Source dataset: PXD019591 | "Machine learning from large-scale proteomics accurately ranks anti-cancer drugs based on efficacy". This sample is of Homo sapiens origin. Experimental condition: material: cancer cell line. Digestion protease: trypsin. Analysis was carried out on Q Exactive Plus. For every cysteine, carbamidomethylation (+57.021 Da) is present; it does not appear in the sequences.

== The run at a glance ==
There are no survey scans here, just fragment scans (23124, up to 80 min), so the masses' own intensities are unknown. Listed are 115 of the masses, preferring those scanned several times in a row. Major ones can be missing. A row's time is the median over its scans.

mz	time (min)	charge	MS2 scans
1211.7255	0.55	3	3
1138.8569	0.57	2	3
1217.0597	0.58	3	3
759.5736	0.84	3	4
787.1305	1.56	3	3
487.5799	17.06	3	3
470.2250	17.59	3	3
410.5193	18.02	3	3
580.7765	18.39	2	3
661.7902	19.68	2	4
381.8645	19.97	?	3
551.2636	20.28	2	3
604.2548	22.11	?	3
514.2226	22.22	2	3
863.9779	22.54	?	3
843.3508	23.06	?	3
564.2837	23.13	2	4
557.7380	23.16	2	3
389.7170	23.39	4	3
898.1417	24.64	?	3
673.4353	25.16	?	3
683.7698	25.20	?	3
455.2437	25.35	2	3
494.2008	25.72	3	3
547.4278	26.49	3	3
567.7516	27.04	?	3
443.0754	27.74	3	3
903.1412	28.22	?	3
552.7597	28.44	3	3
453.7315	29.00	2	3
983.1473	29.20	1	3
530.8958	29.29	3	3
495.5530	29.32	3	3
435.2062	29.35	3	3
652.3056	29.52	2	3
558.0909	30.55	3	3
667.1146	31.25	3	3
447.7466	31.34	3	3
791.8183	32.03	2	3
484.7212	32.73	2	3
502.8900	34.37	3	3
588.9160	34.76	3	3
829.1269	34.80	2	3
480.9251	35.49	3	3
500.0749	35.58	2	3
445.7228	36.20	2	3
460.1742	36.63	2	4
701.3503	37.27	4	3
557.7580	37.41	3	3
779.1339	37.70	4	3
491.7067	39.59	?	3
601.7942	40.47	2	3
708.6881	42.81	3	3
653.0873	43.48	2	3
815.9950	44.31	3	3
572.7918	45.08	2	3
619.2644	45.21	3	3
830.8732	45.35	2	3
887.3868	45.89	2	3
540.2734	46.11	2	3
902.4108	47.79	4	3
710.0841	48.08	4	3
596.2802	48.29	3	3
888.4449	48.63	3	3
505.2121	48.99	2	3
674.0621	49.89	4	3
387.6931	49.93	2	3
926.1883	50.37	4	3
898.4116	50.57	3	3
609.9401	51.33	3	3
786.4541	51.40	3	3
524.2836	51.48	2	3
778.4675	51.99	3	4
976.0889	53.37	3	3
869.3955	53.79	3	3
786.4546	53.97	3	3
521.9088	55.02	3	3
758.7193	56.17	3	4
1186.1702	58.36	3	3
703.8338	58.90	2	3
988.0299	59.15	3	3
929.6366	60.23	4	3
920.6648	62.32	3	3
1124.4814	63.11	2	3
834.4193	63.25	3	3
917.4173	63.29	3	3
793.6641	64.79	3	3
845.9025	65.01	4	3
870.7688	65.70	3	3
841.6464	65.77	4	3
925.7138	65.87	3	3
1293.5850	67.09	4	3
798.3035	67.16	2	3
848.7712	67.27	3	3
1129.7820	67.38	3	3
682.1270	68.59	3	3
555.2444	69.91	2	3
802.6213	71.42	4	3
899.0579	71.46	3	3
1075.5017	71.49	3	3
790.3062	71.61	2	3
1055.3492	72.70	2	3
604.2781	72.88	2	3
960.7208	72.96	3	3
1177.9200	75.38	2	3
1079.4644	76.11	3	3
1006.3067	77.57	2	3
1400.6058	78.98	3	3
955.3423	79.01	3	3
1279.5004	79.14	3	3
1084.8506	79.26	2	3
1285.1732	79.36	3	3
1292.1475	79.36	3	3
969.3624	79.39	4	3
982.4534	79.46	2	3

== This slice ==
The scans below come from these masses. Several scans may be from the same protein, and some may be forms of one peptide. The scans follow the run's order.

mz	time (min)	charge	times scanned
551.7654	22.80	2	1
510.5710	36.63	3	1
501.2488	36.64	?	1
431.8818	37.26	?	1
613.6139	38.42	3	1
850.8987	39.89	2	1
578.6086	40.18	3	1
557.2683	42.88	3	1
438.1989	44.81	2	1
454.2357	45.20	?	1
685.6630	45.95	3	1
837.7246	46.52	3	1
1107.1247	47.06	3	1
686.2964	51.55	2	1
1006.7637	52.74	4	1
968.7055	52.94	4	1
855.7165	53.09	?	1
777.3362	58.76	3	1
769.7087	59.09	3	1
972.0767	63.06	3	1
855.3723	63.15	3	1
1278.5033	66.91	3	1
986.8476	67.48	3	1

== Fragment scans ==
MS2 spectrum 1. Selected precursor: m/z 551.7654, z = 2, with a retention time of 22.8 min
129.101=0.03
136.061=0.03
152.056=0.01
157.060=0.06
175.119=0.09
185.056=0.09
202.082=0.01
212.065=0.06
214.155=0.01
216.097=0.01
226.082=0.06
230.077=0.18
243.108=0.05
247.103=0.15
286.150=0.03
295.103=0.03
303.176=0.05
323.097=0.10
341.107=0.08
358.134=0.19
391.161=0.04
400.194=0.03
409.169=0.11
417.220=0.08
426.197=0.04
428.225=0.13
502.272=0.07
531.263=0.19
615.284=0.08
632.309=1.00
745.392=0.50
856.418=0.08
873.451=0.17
Peptide: no confident match

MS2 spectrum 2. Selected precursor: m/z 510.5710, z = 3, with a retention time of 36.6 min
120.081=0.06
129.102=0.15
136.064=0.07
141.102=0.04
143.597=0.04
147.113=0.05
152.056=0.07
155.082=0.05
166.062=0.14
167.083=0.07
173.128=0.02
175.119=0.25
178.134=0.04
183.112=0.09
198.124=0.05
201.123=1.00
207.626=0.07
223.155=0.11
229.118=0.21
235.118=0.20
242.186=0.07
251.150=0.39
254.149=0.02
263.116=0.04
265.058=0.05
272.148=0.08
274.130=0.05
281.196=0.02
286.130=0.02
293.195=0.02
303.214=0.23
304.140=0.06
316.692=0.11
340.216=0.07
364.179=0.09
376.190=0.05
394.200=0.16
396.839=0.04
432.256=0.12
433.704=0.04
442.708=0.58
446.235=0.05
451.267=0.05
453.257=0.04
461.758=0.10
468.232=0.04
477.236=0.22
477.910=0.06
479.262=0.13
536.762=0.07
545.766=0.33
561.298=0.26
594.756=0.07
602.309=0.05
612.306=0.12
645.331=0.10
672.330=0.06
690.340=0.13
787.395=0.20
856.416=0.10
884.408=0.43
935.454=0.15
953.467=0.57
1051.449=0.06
Peptide: DLLHPS[+79.9663]PEEEKR (confidence 0.99)
Marked peaks: a2 = 201.123 | y8-H3PO4 = 953.467 | internal-LH = 251.150 | y9-H3PO4++ = 545.766 | y4 = 561.298 | y1 = 175.119 | y2 = 303.214 | y8-H3PO4++ = 477.236 | b2 = 229.118 | y6 = 787.395 | internal-HP = 235.118 | y6++ = 394.200 | b4 = 479.262 | y5 = 690.340 | y3 = 432.256 | internal-LH-CO = 223.155 | b6-H3PO4 = 645.331 | y7-H3PO4 = 856.416 | y4-H2O++ = 272.148 | y3-H2O++ = 207.626 | y9++ = 594.756 | y5-H2O = 672.330 | p-H3PO4+++ = 477.910 | y8 = 1051.449 | y10-H3PO4++ = 602.309 | internal-PS[+79.9663] = 265.058 | a4 = 451.267 | y9+++ = 396.839 | y2-NH3++ = 143.597

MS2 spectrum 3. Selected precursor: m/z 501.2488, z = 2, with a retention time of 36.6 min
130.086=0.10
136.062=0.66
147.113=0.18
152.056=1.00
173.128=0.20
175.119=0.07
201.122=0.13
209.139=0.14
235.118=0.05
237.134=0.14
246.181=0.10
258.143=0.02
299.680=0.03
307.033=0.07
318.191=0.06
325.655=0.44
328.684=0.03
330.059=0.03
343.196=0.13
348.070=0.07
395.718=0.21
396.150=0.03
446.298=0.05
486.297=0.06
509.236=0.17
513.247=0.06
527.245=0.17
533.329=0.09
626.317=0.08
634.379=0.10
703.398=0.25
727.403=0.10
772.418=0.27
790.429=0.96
Peptide: ISS[+79.9663]TSSLVK (confidence 0.98)
Marked peaks: y8-H3PO4 = 790.429 | y7-H3PO4 = 703.398 | y8-H3PO4++ = 395.718 | a2 = 173.128 | y1 = 147.113 | b2 = 201.122 | y1-NH3 = 130.086 | y2 = 246.181 | y6 = 634.379 | y5 = 533.329 | y4 = 446.298

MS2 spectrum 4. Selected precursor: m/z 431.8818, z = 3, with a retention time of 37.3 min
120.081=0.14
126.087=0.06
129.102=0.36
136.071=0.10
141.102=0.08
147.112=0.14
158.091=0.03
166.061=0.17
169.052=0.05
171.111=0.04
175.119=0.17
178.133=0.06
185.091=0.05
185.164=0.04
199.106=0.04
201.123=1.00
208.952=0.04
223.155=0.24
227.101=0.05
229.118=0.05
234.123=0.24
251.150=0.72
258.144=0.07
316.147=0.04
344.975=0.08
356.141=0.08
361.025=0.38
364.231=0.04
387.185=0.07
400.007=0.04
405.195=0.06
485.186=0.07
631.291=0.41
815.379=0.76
Peptide: DLLHPSPEEEK (confidence 0.98)
Marked peaks: a2 = 201.123 | y7 = 815.379 | internal-LH = 251.150 | y5 = 631.291 | y1-H2O = 129.102 | internal-LH-CO = 223.155 | y1 = 147.112 | internal-PEE = 356.141 | y3-H2O = 387.185 | internal-PEEE = 485.186 | y2-H2O = 258.144 | y3 = 405.195 | b2 = 229.118 | internal-PS = 185.091 | internal-PE = 227.101 | y5++ = 316.147 | internal-LLH = 364.231 | internal-PE-CO = 199.106

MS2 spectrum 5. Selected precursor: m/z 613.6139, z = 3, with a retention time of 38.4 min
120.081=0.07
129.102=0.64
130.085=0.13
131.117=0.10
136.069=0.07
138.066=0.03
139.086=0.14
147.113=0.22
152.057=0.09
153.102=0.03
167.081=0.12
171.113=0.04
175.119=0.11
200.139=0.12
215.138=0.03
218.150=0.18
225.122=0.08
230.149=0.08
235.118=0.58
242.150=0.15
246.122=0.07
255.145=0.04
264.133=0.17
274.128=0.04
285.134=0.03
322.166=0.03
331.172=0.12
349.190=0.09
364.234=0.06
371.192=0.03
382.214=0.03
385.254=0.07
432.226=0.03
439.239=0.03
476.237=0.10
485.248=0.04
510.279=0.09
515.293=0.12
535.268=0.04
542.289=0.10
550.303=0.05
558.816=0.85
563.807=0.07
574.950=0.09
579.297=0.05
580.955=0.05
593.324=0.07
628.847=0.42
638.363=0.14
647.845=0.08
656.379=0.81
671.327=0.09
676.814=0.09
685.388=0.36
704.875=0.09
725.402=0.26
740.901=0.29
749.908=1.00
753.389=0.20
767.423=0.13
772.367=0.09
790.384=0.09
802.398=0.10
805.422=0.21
Peptide: HPTGNS[+79.9663]ITKS[+79.9663]PPLMAK (confidence 0.55); alternatively HPTGNSIT[+79.9663]KS[+79.9663]PPLMAK (confidence 0.30); alternatively HPT[+79.9663]GNSITKS[+79.9663]PPLMAK (confidence 0.15)
Marked peaks for the leading candidate: y6 = 656.379 | y1-H2O = 129.102 | b2 = 235.118 | y7-H3PO4 = 725.402 | y1 = 147.113 | y2 = 218.150 | y1-NH3 = 130.085 | y2-H2O = 200.139 | y8++ = 476.237 | y15-H3PO4++ = 802.398 | b8-H3PO4 = 790.384 | y3 = 349.190 | p-H3PO4+++ = 580.955 | internal-PPLM = 439.239

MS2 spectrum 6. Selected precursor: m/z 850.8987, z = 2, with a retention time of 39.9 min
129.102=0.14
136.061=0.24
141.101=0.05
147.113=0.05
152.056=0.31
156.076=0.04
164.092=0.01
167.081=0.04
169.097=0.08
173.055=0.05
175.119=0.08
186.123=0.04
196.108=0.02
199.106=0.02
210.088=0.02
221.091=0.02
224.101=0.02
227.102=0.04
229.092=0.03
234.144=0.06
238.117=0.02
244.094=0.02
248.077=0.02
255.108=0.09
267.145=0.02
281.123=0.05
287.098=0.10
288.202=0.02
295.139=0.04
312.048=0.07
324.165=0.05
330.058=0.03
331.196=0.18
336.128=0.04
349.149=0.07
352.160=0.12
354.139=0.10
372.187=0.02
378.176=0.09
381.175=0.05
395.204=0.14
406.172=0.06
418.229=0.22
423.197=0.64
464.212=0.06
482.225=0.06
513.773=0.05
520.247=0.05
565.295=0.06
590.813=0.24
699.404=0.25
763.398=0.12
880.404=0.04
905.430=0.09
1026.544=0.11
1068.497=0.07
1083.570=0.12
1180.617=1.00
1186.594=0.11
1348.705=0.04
Peptide: AGGS[+79.9663]PAPGPETPAISPSK (confidence 0.99)
Marked peaks: y12 = 1180.617 | b6-H3PO4 = 423.197 | y7 = 699.404 | y12++ = 590.813 | y4 = 418.229 | y3 = 331.196 | y1-H2O = 129.102 | y11 = 1083.570 | b5-H3PO4 = 352.160 | y10 = 1026.544 | b4-H3PO4 = 255.108 | internal-PA = 169.097 | internal-PGPET = 482.225 | y2 = 234.144 | internal-PGPE = 381.175 | y1 = 147.113 | internal-PA-CO = 141.101 | b7-H3PO4 = 520.247 | y10++ = 513.773 | internal-PE = 227.102 | y14 = 1348.705 | internal-TP = 199.106

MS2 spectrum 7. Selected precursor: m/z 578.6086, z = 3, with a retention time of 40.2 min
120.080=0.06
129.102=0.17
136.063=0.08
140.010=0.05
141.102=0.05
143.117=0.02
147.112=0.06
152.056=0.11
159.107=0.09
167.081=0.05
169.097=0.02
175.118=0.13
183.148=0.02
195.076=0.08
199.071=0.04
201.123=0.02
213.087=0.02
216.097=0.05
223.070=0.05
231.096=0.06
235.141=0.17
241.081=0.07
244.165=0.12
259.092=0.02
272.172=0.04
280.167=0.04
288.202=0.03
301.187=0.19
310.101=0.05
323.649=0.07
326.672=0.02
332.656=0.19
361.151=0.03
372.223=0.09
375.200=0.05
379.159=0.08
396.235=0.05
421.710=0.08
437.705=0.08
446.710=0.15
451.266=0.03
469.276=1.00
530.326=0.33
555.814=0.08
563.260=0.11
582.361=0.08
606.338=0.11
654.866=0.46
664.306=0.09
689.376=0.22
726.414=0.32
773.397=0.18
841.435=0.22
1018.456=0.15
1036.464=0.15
Peptide: EES[+79.9663]PTRIN[+0.9840]GSIPAGPK (confidence 0.90)
Marked peaks: y5 = 469.276 | y13++ = 654.866 | y8 = 726.414 | y9 = 841.435 | y14-H3PO4++ = 689.376 | y3 = 301.187 | y1-H2O = 129.102 | y5++ = 235.141 | y2 = 244.165 | y12++ = 606.338 | y4 = 372.223 | y11++ = 555.814 | y6 = 582.361 | b2-H2O = 241.081 | y1 = 147.112 | a2 = 231.096 | internal-PA-CO = 141.102 | internal-PA = 169.097 | b2 = 259.092 | internal-SI = 201.123

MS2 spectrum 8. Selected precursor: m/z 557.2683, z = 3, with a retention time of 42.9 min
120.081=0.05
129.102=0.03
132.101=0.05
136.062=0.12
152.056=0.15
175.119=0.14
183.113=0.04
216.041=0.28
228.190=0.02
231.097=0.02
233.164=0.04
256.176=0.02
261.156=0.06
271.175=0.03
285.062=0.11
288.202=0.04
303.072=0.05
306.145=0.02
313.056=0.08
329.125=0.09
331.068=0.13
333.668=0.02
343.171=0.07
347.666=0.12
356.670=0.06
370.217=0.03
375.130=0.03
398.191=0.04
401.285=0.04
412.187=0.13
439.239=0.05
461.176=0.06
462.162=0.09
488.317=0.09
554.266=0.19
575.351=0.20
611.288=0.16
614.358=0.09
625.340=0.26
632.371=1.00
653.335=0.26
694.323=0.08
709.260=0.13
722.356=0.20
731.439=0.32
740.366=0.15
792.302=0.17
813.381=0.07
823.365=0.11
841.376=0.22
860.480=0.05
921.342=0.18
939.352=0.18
Peptide: RVNS[+79.9663]GDTEVGSSLLR (confidence 0.99)
Marked peaks: y6 = 632.371 | y7 = 731.439 | b8-H3PO4 = 841.376 | y5 = 575.351 | b8 = 939.352 | b8-H2O = 921.342 | b7-H2O = 792.302 | b6-H3PO4 = 611.288 | y1 = 175.119 | b6 = 709.260 | y4 = 488.317 | y6-H2O = 614.358 | b8-H2O++ = 461.176 | b7-H3PO4++ = 356.670 | b2-NH3++ = 120.081 | y8 = 860.480 | b4-H3PO4 = 439.239 | y3 = 401.285 | y2 = 288.202 | b3 = 370.217 | y2-NH3 = 271.175 | internal-TE = 231.097 | b2 = 256.176 | b6-H3PO4++ = 306.145

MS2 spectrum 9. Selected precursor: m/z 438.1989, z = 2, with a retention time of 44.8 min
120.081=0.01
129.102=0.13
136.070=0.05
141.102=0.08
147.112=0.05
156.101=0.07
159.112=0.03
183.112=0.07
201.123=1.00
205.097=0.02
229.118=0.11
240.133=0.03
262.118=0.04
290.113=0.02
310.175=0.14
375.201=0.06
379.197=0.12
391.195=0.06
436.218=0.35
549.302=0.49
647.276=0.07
Peptide: DIIGS[+79.9663]YK (confidence 0.95)
Marked peaks: a2 = 201.123 | y5-H3PO4 = 549.302 | y4-H3PO4 = 436.218 | y2 = 310.175 | y1-H2O = 129.102 | y3-H3PO4 = 379.197 | b2 = 229.118 | y5 = 647.276 | y1 = 147.112

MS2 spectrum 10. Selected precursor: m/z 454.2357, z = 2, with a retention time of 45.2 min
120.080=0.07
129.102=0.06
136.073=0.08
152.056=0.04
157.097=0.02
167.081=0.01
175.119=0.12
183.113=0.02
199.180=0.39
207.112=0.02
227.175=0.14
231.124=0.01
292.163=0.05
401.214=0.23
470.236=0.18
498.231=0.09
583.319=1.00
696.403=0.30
Peptide: ILLS[+79.9663]PER (confidence 0.99)
Marked peaks: y5-H3PO4 = 583.319 | a2 = 199.180 | y6-H3PO4 = 696.403 | y3 = 401.214 | y4-H3PO4 = 470.236 | b2 = 227.175 | y1 = 175.119 | y5-H3PO4++ = 292.163

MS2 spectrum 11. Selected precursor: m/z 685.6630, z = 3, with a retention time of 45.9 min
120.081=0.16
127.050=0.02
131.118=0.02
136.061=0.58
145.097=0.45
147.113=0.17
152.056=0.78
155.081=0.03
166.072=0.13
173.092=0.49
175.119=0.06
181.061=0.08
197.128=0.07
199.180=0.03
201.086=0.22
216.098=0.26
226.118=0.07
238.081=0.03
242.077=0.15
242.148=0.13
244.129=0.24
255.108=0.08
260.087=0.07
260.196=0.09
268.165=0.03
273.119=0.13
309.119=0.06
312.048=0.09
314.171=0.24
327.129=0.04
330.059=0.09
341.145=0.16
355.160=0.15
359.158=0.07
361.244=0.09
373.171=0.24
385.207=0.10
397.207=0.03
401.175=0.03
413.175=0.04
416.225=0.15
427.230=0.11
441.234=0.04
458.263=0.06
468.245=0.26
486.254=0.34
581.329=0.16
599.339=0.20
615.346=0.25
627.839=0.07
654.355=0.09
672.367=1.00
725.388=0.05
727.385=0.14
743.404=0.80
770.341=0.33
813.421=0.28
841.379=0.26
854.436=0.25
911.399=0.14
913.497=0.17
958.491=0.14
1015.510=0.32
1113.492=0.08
Peptide: TAAELLQSQGSQAGGS[+79.9663]QTLK (confidence 0.98)
Marked peaks: y7-H3PO4 = 672.367 | y8-H3PO4 = 743.404 | b2 = 173.092 | a2 = 145.097 | b5 = 486.254 | y7 = 770.341 | y11-H3PO4 = 1015.510 | y8 = 841.379 | internal-QS = 216.098 | b5-H2O = 468.245 | y6-H3PO4 = 615.346 | b3 = 244.129 | internal-AEL = 314.171 | b4 = 373.171 | internal-AE = 201.086 | b6 = 599.339 | y1 = 147.113 | b6-H2O = 581.329 | b4-H2O = 355.160 | y10-H3PO4 = 958.491 | internal-LQ = 242.148 | internal-SQG = 273.119 | internal-AAEL = 385.207 | y3 = 361.244 | y2 = 260.196 | y11 = 1113.492 | internal-SQG-H2O = 255.108 | b3-H2O = 226.118 | a5 = 458.263 | internal-QSQG = 401.175 | b2-H2O = 155.081

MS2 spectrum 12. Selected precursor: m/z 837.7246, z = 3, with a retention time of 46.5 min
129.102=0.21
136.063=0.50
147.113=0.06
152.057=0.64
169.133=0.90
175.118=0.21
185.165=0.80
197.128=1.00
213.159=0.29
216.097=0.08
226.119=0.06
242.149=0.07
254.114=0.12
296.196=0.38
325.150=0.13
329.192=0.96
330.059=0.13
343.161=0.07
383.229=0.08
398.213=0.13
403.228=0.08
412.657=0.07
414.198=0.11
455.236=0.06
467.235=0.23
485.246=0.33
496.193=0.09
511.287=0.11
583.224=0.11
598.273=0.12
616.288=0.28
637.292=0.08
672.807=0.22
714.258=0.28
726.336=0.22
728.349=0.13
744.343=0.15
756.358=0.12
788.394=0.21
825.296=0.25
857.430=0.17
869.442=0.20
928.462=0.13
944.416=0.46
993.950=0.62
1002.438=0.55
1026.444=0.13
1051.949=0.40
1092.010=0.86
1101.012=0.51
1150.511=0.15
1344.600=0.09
Peptide: IVPVVSQSECKEEALQMSS[+79.9663]PGR (confidence 0.90)
Marked peaks: internal-VP = 197.128 | y3 = 329.192 | internal-VP-CO = 169.133 | b19++ = 1092.010 | a2 = 185.165 | y20-H3PO4++ = 1101.012 | y18++ = 1051.949 | internal-VPV = 296.196 | y5-H3PO4 = 485.246 | b2 = 213.159 | y6 = 714.258 | y6-H3PO4 = 616.288 | y7-NH3 = 825.296 | y1 = 175.118 | y8-H3PO4 = 857.430 | y7-H3PO4 = 744.343 | y9-H3PO4 = 928.462 | y4-H3PO4 = 398.213 | y9 = 1026.444 | y5 = 583.224 | internal-PVVSQ = 511.287 | y4 = 496.193 | internal-SQ = 216.097 | internal-PVVS = 383.229 | internal-LQ = 242.149 | y7-H2O++ = 412.657

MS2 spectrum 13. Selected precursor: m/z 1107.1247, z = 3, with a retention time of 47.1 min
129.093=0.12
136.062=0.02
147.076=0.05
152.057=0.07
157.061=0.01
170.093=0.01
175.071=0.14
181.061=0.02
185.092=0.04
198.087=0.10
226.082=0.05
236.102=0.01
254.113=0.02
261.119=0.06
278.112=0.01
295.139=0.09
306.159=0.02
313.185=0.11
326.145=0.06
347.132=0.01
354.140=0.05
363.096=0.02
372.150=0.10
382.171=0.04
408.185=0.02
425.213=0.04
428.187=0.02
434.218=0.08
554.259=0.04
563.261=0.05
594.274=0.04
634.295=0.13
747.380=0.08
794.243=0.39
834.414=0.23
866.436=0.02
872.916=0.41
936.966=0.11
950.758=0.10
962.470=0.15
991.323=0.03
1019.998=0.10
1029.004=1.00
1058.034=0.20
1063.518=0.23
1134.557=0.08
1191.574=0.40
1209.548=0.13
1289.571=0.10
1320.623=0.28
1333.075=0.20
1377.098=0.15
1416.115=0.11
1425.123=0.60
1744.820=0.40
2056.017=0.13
Peptide: SSS[+79.9663]QPSSCCSDPSKPGGNVEGATQSLAEQMR (confidence 0.65); alternatively S[+79.9663]SSQPSSCCSDPSKPGGNVEGATQSLAEQMR (confidence 0.10); alternatively SSSQPS[+79.9663]SCCSDPSKPGGNVEGATQSLAEQMR (confidence 0.05); alternatively SS[+79.9663]SQPSSCCSDPSKPGGNVEGATQSLAEQMR (confidence 0.05)
Marked peaks for the leading candidate: y20++ = 1029.004 | y17++ = 872.916 | y11 = 1191.574 | y17 = 1744.820 | y12 = 1320.623 | y9 = 1063.518 | y7 = 834.414 | y8 = 962.470 | y26++ = 1377.098 | b2 = 175.071 | y5 = 634.295 | y18++ = 936.966 | internal-PSK = 313.185 | y20-H2O++ = 1019.998 | b4-H3PO4 = 372.150 | y3 = 434.218 | y6 = 747.380 | y10 = 1134.557 | internal-PGGN = 326.145 | y4 = 563.261 | a2 = 147.076 | internal-PGGNV = 425.213 | internal-PS = 185.092 | internal-PGGNVE = 554.259 | y2 = 306.159 | internal-CSD = 363.096 | b2-H2O = 157.061

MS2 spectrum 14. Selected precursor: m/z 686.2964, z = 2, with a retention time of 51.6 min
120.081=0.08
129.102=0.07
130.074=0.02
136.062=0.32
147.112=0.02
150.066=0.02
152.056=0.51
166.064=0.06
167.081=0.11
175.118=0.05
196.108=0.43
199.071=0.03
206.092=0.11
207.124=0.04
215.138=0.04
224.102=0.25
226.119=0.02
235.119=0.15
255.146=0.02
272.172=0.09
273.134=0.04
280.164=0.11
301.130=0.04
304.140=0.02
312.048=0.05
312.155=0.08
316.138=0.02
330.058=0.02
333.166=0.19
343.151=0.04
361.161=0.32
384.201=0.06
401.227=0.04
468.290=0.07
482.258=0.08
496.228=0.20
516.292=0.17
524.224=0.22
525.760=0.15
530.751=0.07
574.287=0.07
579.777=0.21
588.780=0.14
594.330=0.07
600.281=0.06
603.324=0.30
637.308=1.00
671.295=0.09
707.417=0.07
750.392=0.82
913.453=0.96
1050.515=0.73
Peptide: GS[+79.9663]PHYFSPFRP (confidence 0.99)
Marked peaks: p-H3PO4++ = 637.308 | y7 = 913.453 | y6 = 750.392 | y8 = 1050.515 | b4-H3PO4 = 361.161 | y5 = 603.324 | b3-H3PO4 = 224.102 | b5-H3PO4 = 524.224 | b10-H3PO4++ = 579.777 | y4 = 516.292 | internal-PH = 235.119 | y8++ = 525.760 | b6-H3PO4 = 671.295 | y2 = 272.172 | imm F = 120.081 | y9++ = 574.287 | y3-H2O = 401.227 | internal-HY = 301.130 | internal-PH-CO = 207.124 | internal-HY-CO = 273.134 | y2-NH3 = 255.146

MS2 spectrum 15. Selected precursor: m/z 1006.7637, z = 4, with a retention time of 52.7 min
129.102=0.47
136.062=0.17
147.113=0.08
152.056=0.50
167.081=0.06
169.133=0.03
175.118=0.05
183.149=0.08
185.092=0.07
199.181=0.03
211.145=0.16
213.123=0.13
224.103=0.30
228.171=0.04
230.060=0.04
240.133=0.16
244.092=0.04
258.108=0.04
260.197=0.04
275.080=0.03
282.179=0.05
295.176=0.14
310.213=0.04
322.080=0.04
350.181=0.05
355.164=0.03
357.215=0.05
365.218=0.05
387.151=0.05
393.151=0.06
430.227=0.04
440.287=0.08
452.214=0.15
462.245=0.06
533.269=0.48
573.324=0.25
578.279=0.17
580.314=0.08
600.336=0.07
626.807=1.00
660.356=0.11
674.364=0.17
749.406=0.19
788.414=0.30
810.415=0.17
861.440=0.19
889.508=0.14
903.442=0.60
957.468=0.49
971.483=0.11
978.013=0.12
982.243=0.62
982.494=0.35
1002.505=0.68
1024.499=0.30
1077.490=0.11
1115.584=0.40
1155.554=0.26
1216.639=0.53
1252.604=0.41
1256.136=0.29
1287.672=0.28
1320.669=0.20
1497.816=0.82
Peptide: S[+79.9663]PGVEKPIVKPTAGAGPQETNMKEPLATLVDQSPESLK (confidence 0.90)
Marked peaks: y14 = 1497.816 | y9 = 1002.505 | y8 = 903.442 | y11 = 1216.639 | y1-H2O = 129.102 | b10 = 1115.584 | b3-H3PO4 = 224.103 | y7 = 788.414 | y12 = 1287.672 | y5 = 573.324 | y25++ = 1320.669 | y14++ = 749.406 | b5-H3PO4 = 452.214 | b9-H3PO4 = 889.508 | y6 = 660.356 | b6-H3PO4 = 580.314 | y1 = 147.113 | b13+++ = 462.245 | b2-H3PO4 = 167.081 | internal-VEK = 357.215 | internal-PLA = 282.179 | internal-PIV = 310.213 | b3 = 322.080 | y2 = 260.197 | internal-PQE = 355.164

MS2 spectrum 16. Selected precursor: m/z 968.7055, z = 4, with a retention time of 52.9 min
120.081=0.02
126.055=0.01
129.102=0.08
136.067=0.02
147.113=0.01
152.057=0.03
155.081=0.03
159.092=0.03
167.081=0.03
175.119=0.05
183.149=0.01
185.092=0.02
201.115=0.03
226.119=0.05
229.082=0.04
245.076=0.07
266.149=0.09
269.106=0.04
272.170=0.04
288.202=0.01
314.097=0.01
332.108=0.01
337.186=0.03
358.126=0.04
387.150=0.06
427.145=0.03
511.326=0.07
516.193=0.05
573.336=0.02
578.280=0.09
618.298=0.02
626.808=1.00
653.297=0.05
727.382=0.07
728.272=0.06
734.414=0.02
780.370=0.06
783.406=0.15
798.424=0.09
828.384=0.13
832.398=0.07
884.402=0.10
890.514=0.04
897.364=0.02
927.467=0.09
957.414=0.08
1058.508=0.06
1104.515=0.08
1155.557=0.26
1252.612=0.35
Peptide: no reliable match

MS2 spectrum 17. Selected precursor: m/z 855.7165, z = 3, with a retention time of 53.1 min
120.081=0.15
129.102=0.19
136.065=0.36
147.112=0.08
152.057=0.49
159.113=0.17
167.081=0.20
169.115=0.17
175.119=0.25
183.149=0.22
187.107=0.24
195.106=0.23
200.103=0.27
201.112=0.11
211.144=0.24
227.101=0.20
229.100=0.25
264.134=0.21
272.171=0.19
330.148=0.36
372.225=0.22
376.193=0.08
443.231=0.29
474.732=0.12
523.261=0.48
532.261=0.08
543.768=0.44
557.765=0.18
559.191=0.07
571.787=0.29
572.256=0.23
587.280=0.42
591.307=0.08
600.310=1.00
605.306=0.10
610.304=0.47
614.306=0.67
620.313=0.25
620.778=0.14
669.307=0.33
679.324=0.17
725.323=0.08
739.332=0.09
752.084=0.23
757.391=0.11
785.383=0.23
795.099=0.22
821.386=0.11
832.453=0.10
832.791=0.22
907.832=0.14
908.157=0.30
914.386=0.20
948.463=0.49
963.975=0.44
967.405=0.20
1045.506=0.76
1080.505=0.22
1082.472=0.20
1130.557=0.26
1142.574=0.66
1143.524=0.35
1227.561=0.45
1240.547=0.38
Peptide: IPMTPTSSFVS[+79.9663]PPPPTAS[+79.9663]PHSNR (confidence 0.60); alternatively IPMTPTS[+79.9663]SFVSPPPPTAS[+79.9663]PHSNR (confidence 0.10); alternatively IPMTPTSS[+79.9663]FVSPPPPTAS[+79.9663]PHSNR (confidence 0.05); alternatively IPMTPT[+79.9663]SSFVSPPPPTAS[+79.9663]PHSNR (confidence 0.05)
Marked peaks for the leading candidate: y11-H3PO4 = 1142.574 | y9-H3PO4 = 948.463 | y10-H3PO4++ = 523.261 | y5 = 610.304 | y11 = 1240.547 | internal-PMT = 330.148 | y12++ = 669.307 | y11-H3PO4++ = 571.787 | b4 = 443.231 | b11-H3PO4 = 1130.557 | y12-H3PO4++ = 620.313 | y1 = 175.119 | b2 = 211.144 | y10++ = 572.256 | a2 = 183.149 | y6-H3PO4 = 679.324 | imm F = 120.081 | y11++ = 620.778 | y9-H3PO4++ = 474.732 | y3 = 376.193

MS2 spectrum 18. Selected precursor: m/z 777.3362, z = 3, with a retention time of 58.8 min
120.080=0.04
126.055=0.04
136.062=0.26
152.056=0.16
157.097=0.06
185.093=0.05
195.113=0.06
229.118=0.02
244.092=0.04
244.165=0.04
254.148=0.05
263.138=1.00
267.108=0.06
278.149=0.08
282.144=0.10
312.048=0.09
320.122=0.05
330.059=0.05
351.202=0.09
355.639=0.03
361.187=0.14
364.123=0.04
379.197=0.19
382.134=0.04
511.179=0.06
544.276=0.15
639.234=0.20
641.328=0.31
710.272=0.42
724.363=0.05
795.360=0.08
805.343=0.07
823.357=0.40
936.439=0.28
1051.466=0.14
Peptide: HEDEQALLDQNSQT[+79.9663]PPPSPF (confidence 0.70); alternatively HEDEQALLDQNS[+79.9663]QTPPPSPF (confidence 0.30)
Marked peaks for the leading candidate: y2 = 263.138 | b6 = 710.272 | b7 = 823.357 | y6 = 641.328 | b8 = 936.439 | b5 = 639.234 | internal-PPPS = 379.197 | y5 = 544.276 | b9 = 1051.466 | internal-PPS = 282.144 | a7 = 795.360 | b7-H2O = 805.343 | internal-PS-CO = 157.097 | internal-PP = 195.113 | b4 = 511.179 | b2 = 267.108 | internal-PS = 185.093 | y7-H3PO4 = 724.363 | b5++ = 320.122 | b3-H2O = 364.123 | b3 = 382.134 | internal-DQ = 244.092 | imm F = 120.080 | b6++ = 355.639 | internal-LD = 229.118

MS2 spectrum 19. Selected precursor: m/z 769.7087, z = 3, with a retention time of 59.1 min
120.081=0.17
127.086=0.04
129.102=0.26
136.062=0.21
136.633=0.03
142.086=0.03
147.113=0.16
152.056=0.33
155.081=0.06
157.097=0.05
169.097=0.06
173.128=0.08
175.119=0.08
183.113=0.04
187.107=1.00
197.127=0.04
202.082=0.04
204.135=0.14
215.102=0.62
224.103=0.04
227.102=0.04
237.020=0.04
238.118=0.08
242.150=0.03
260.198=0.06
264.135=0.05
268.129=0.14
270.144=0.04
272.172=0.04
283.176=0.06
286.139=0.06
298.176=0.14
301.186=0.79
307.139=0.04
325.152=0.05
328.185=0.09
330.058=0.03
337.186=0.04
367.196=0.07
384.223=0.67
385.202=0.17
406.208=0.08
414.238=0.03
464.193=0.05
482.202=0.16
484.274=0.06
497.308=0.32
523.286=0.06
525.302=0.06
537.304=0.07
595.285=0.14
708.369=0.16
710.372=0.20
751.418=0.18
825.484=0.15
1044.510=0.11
Peptide: DVLGPSTVVANSDESQLLT[+79.9663]PGK (confidence 0.90)
Marked peaks: a2 = 187.107 | y3 = 301.186 | y4-H3PO4 = 384.223 | b2 = 215.102 | y5-H3PO4 = 497.308 | y1-H2O = 129.102 | y6 = 708.369 | y4 = 482.202 | y1 = 147.113 | y8-H3PO4 = 825.484 | y5 = 595.285 | y2 = 204.135 | internal-PST-H2O = 268.129 | b3 = 328.185 | b4-H2O = 367.196 | internal-PST = 286.139 | internal-PSTVV = 484.274 | internal-GP = 155.081 | y3-H2O = 283.176 | y4-H2O = 464.193 | internal-GP-CO = 127.086 | internal-NS = 202.082 | internal-QL = 242.150

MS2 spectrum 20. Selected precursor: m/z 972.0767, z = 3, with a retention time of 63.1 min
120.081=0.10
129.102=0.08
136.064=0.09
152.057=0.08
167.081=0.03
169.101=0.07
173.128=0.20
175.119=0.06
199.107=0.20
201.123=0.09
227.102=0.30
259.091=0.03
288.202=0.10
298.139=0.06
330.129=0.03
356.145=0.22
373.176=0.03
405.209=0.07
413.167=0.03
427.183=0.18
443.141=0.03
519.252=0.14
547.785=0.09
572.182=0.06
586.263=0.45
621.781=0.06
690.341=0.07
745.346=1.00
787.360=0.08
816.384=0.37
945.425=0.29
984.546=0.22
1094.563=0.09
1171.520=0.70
Peptide: SIFDNLDVVS[+79.9663]EDEEAPEEAPENGSNK (confidence 0.85)
Marked peaks: y7 = 745.346 | y11 = 1171.520 | y11++ = 586.263 | y8 = 816.384 | internal-PE = 227.102 | y9 = 945.425 | internal-PEE = 356.145 | a2 = 173.128 | internal-PE-CO = 199.107 | internal-EEAP = 427.183 | y5 = 519.252 | imm F = 120.081 | b2 = 201.123 | b7-H2O = 787.360 | y1-H2O = 129.102 | y4 = 405.209 | b6 = 690.341 | y12++ = 621.781 | internal-EAP = 298.139 | internal-EEA = 330.129 | internal-EE = 259.091 | y7++ = 373.176

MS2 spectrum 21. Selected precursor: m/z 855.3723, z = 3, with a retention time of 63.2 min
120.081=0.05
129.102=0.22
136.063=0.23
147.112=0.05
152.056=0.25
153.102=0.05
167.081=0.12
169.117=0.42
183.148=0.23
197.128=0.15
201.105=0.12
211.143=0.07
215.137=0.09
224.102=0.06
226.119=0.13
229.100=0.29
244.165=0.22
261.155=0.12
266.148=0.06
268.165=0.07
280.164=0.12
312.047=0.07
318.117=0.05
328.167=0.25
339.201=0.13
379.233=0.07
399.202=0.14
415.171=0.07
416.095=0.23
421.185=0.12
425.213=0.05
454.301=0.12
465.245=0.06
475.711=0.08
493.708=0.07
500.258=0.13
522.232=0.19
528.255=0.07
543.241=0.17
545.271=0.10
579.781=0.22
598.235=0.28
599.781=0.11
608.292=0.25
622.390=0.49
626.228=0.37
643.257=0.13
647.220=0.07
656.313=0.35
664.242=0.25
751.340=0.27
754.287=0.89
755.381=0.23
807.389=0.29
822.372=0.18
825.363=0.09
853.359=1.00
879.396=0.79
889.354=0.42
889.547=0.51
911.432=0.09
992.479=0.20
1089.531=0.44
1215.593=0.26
Peptide: [-17.0265]-QHS[+79.9663]PIQVPMVAGS[+79.9663]PLGATQTCNK (confidence 0.99)
Marked peaks: b7 = 853.359 | b6 = 754.287 | y8 = 879.396 | y10 = 1089.531 | b5 = 626.228 | b6-H3PO4 = 656.313 | internal-PM = 229.100 | y16-H3PO4++ = 807.389 | a5 = 598.235 | y6 = 751.340 | internal-VPM = 328.167 | y12-H3PO4++ = 608.292 | b3 = 416.095 | internal-PI-CO = 183.148 | b7-H3PO4 = 755.381 | y1-H2O = 129.102 | y11-H3PO4++ = 579.781 | y9 = 992.479 | y4 = 522.232 | y7 = 822.372 | internal-VP = 197.128 | internal-PMVA = 399.202 | internal-PIQ = 339.201 | y3 = 421.185 | internal-PM-CO = 201.105 | y2 = 261.155 | y10++ = 545.271 | a7 = 825.363 | b8++ = 475.711 | b4-H3PO4 = 415.171 | internal-PI = 211.143 | internal-PLG = 268.165 | b5-H3PO4 = 528.255 | b3-H3PO4 = 318.117 | y1 = 147.112

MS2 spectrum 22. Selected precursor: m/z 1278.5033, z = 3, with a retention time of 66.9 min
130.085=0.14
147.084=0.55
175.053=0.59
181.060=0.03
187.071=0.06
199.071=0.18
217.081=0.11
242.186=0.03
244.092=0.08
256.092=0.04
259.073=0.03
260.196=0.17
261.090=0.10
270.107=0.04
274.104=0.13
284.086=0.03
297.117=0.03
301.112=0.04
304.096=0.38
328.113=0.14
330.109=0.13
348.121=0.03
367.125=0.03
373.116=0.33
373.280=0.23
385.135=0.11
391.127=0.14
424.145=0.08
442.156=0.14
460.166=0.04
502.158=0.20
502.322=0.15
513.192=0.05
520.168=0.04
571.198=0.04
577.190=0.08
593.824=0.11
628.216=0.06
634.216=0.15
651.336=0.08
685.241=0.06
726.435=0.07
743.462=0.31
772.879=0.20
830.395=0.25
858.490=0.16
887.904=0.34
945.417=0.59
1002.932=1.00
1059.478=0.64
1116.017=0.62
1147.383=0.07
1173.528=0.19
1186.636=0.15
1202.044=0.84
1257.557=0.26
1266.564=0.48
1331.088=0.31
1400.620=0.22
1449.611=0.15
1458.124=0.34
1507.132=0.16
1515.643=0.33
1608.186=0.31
Peptide: unassigned

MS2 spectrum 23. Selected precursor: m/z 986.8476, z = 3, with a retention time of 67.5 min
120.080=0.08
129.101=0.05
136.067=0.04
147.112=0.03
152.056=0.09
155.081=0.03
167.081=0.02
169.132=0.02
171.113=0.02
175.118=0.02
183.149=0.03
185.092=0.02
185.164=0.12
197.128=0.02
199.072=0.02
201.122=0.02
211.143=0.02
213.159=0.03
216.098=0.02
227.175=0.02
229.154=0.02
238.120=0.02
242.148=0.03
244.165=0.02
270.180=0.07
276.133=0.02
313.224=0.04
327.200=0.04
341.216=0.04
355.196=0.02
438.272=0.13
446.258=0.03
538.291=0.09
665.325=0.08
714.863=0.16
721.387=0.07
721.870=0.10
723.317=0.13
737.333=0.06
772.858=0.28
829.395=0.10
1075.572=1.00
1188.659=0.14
Peptide: VLGASS[+79.9663]PEARPAQEALLLPTGVFQVAEK (confidence 0.70); alternatively VLGAS[+79.9663]SPEARPAQEALLLPTGVFQVAEK (confidence 0.20)
Marked peaks for the leading candidate: y10 = 1075.572 | b15++ = 772.858 | y11 = 1188.659 | a2 = 185.164 | b16++ = 829.395 | y10++ = 538.291 | imm F = 120.080 | y6 = 721.387 | b3 = 270.180 | b14++ = 737.333 | y1-H2O = 129.101 | a4 = 313.224 | b4 = 341.216 | y1 = 147.112 | b2 = 213.159 | y4 = 446.258 | internal-LGA = 242.148 | internal-LP-CO = 183.149 | internal-LP = 211.143 | internal-PTGV = 355.196 | internal-GAS = 216.098 | internal-LG = 171.113 | internal-LL = 227.175 | internal-FQ = 276.133

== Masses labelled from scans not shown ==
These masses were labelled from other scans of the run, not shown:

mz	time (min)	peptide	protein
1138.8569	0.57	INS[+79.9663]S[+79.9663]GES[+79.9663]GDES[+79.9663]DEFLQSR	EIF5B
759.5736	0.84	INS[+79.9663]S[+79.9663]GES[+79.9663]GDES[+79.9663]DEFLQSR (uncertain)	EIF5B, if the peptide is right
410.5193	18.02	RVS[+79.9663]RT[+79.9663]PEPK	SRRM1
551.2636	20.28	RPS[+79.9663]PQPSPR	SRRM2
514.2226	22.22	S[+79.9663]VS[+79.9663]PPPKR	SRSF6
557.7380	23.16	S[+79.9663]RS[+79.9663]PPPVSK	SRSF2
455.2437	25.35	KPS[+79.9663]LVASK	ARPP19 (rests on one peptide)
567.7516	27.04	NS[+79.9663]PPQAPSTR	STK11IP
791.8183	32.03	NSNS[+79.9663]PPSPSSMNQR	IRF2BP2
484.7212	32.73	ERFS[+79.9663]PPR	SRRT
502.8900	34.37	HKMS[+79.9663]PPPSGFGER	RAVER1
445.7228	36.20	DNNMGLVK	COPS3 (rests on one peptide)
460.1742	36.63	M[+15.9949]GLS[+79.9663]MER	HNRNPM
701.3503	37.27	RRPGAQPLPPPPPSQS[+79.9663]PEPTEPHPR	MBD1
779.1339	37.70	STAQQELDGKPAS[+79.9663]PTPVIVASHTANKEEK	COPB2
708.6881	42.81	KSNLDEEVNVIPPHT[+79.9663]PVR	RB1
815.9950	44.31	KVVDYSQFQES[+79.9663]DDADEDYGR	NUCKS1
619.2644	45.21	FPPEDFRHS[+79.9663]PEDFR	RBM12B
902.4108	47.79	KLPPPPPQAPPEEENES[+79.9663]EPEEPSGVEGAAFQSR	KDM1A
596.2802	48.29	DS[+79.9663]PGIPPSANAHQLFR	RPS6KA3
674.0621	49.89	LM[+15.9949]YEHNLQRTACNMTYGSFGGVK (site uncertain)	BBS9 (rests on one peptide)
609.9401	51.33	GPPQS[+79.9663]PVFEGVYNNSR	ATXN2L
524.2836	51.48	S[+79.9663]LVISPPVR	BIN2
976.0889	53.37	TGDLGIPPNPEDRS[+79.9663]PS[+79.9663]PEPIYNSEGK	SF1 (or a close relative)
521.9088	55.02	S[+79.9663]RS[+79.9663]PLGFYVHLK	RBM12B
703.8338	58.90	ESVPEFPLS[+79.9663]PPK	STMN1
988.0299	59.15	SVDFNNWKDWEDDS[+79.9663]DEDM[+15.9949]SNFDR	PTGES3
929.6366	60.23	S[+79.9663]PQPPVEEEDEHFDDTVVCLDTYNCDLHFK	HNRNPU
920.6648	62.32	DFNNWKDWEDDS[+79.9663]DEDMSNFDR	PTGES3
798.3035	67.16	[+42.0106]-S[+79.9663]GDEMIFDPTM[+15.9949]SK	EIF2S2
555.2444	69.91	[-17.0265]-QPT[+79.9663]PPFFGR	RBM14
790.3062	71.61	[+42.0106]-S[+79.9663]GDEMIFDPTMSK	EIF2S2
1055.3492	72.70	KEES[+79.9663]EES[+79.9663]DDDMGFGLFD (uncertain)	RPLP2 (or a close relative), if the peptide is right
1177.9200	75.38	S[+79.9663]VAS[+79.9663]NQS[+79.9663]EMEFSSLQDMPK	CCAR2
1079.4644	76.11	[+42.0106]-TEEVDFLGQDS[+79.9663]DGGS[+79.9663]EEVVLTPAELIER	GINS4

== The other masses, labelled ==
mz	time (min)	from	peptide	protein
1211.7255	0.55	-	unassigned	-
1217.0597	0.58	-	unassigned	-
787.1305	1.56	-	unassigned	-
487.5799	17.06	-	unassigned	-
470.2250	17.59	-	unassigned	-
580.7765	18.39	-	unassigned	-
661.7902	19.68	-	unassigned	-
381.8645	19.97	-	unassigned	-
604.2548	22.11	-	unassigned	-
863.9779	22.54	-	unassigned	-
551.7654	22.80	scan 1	unassigned	-
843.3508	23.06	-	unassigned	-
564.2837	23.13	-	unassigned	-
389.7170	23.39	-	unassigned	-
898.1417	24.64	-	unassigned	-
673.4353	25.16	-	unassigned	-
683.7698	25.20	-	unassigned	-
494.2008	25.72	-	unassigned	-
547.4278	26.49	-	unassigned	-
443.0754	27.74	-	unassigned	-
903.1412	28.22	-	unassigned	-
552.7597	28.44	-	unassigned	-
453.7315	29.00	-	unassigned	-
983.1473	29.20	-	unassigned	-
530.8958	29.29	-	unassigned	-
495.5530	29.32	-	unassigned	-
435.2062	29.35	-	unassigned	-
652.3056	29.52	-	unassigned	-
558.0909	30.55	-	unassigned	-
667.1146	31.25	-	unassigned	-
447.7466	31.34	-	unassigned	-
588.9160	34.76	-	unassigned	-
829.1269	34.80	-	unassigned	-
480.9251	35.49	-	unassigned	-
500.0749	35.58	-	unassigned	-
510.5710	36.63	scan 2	DLLHPS[+79.9663]PEEEKR	RPS27
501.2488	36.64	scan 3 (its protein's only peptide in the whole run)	ISS[+79.9663]TSSLVK	BDP1 (rests on one peptide)
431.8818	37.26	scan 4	DLLHPSPEEEK	RPS27
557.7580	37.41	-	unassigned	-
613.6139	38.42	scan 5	HPTGNS[+79.9663]ITKS[+79.9663]PPLMAK (site uncertain)	DENND4C
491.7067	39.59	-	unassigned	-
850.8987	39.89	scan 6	AGGS[+79.9663]PAPGPETPAISPSK	DUT
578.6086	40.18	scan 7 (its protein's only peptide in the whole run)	EES[+79.9663]PTRIN[+0.9840]GSIPAGPK	SIRT6 (rests on one peptide)
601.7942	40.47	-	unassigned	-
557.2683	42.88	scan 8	RVNS[+79.9663]GDTEVGSSLLR	MYCBP2
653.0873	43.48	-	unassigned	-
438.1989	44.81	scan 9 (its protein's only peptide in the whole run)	DIIGS[+79.9663]YK	TBC1D2B (rests on one peptide)
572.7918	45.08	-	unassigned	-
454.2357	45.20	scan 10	ILLS[+79.9663]PER	POLR2A
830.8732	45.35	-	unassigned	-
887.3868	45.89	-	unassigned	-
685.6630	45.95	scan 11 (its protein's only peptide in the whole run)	TAAELLQSQGSQAGGS[+79.9663]QTLK	SEPTIN6 (rests on one peptide)
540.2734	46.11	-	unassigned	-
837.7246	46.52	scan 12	IVPVVSQSECKEEALQMSS[+79.9663]PGR	ASXL2
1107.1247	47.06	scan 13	SSS[+79.9663]QPSSCCSDPSKPGGNVEGATQSLAEQMR (site uncertain)	SQSTM1
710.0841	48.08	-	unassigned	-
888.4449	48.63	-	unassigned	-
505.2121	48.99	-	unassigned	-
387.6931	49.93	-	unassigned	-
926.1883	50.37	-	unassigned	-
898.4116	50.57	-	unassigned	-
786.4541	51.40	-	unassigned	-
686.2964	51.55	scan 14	GS[+79.9663]PHYFSPFRP	SRSF9
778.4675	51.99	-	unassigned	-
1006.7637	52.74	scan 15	S[+79.9663]PGVEKPIVKPTAGAGPQETNMKEPLATLVDQSPESLK	ASXL2
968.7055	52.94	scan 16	unassigned	-
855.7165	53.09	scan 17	IPMTPTSSFVS[+79.9663]PPPPTAS[+79.9663]PHSNR (site uncertain)	IRF2BP2
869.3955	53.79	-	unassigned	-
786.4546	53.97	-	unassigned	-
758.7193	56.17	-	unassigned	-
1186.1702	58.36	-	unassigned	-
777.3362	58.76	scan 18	HEDEQALLDQNSQT[+79.9663]PPPSPF (site uncertain)	MYCBP2
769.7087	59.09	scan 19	DVLGPSTVVANSDESQLLT[+79.9663]PGK	OSBPL8
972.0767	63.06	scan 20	SIFDNLDVVS[+79.9663]EDEEAPEEAPENGSNK	BRPF1
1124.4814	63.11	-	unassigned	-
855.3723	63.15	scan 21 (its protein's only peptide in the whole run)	[-17.0265]-QHS[+79.9663]PIQVPMVAGS[+79.9663]PLGATQTCNK	BANP (rests on one peptide)
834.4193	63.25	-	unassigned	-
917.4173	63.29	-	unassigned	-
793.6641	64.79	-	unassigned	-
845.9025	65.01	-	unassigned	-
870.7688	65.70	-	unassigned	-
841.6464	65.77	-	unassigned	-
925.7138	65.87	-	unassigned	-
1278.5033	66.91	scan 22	unassigned	-
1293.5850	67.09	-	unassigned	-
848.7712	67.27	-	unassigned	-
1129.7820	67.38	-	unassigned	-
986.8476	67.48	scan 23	VLGASS[+79.9663]PEARPAQEALLLPTGVFQVAEK (site uncertain)	PHF11
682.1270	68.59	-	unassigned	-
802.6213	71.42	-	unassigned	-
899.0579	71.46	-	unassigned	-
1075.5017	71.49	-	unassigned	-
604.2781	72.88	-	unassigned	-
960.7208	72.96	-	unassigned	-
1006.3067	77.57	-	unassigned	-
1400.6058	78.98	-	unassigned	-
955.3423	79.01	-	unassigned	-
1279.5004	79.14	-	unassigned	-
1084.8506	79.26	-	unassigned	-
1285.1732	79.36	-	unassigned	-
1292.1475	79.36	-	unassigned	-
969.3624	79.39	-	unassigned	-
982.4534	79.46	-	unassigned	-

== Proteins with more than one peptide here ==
- Scans 2 and 4: 2 peptides of Small ribosomal subunit protein eS27 (RPS27, P42677). These scans cover residues 6-17 of its 84 residues.
- Scans 8 and 18: 2 peptides of E3 ubiquitin-protein ligase MYCBP2 (MYCBP2, O75592). These scans cover residues 2670-2689 and 3502-3516 of its 4678 residues.
- Scans 12 and 15: 2 peptides of Putative Polycomb group protein ASXL2 (ASXL2, Q76L83). These scans cover residues 422-443 and 530-567 of its 1435 residues.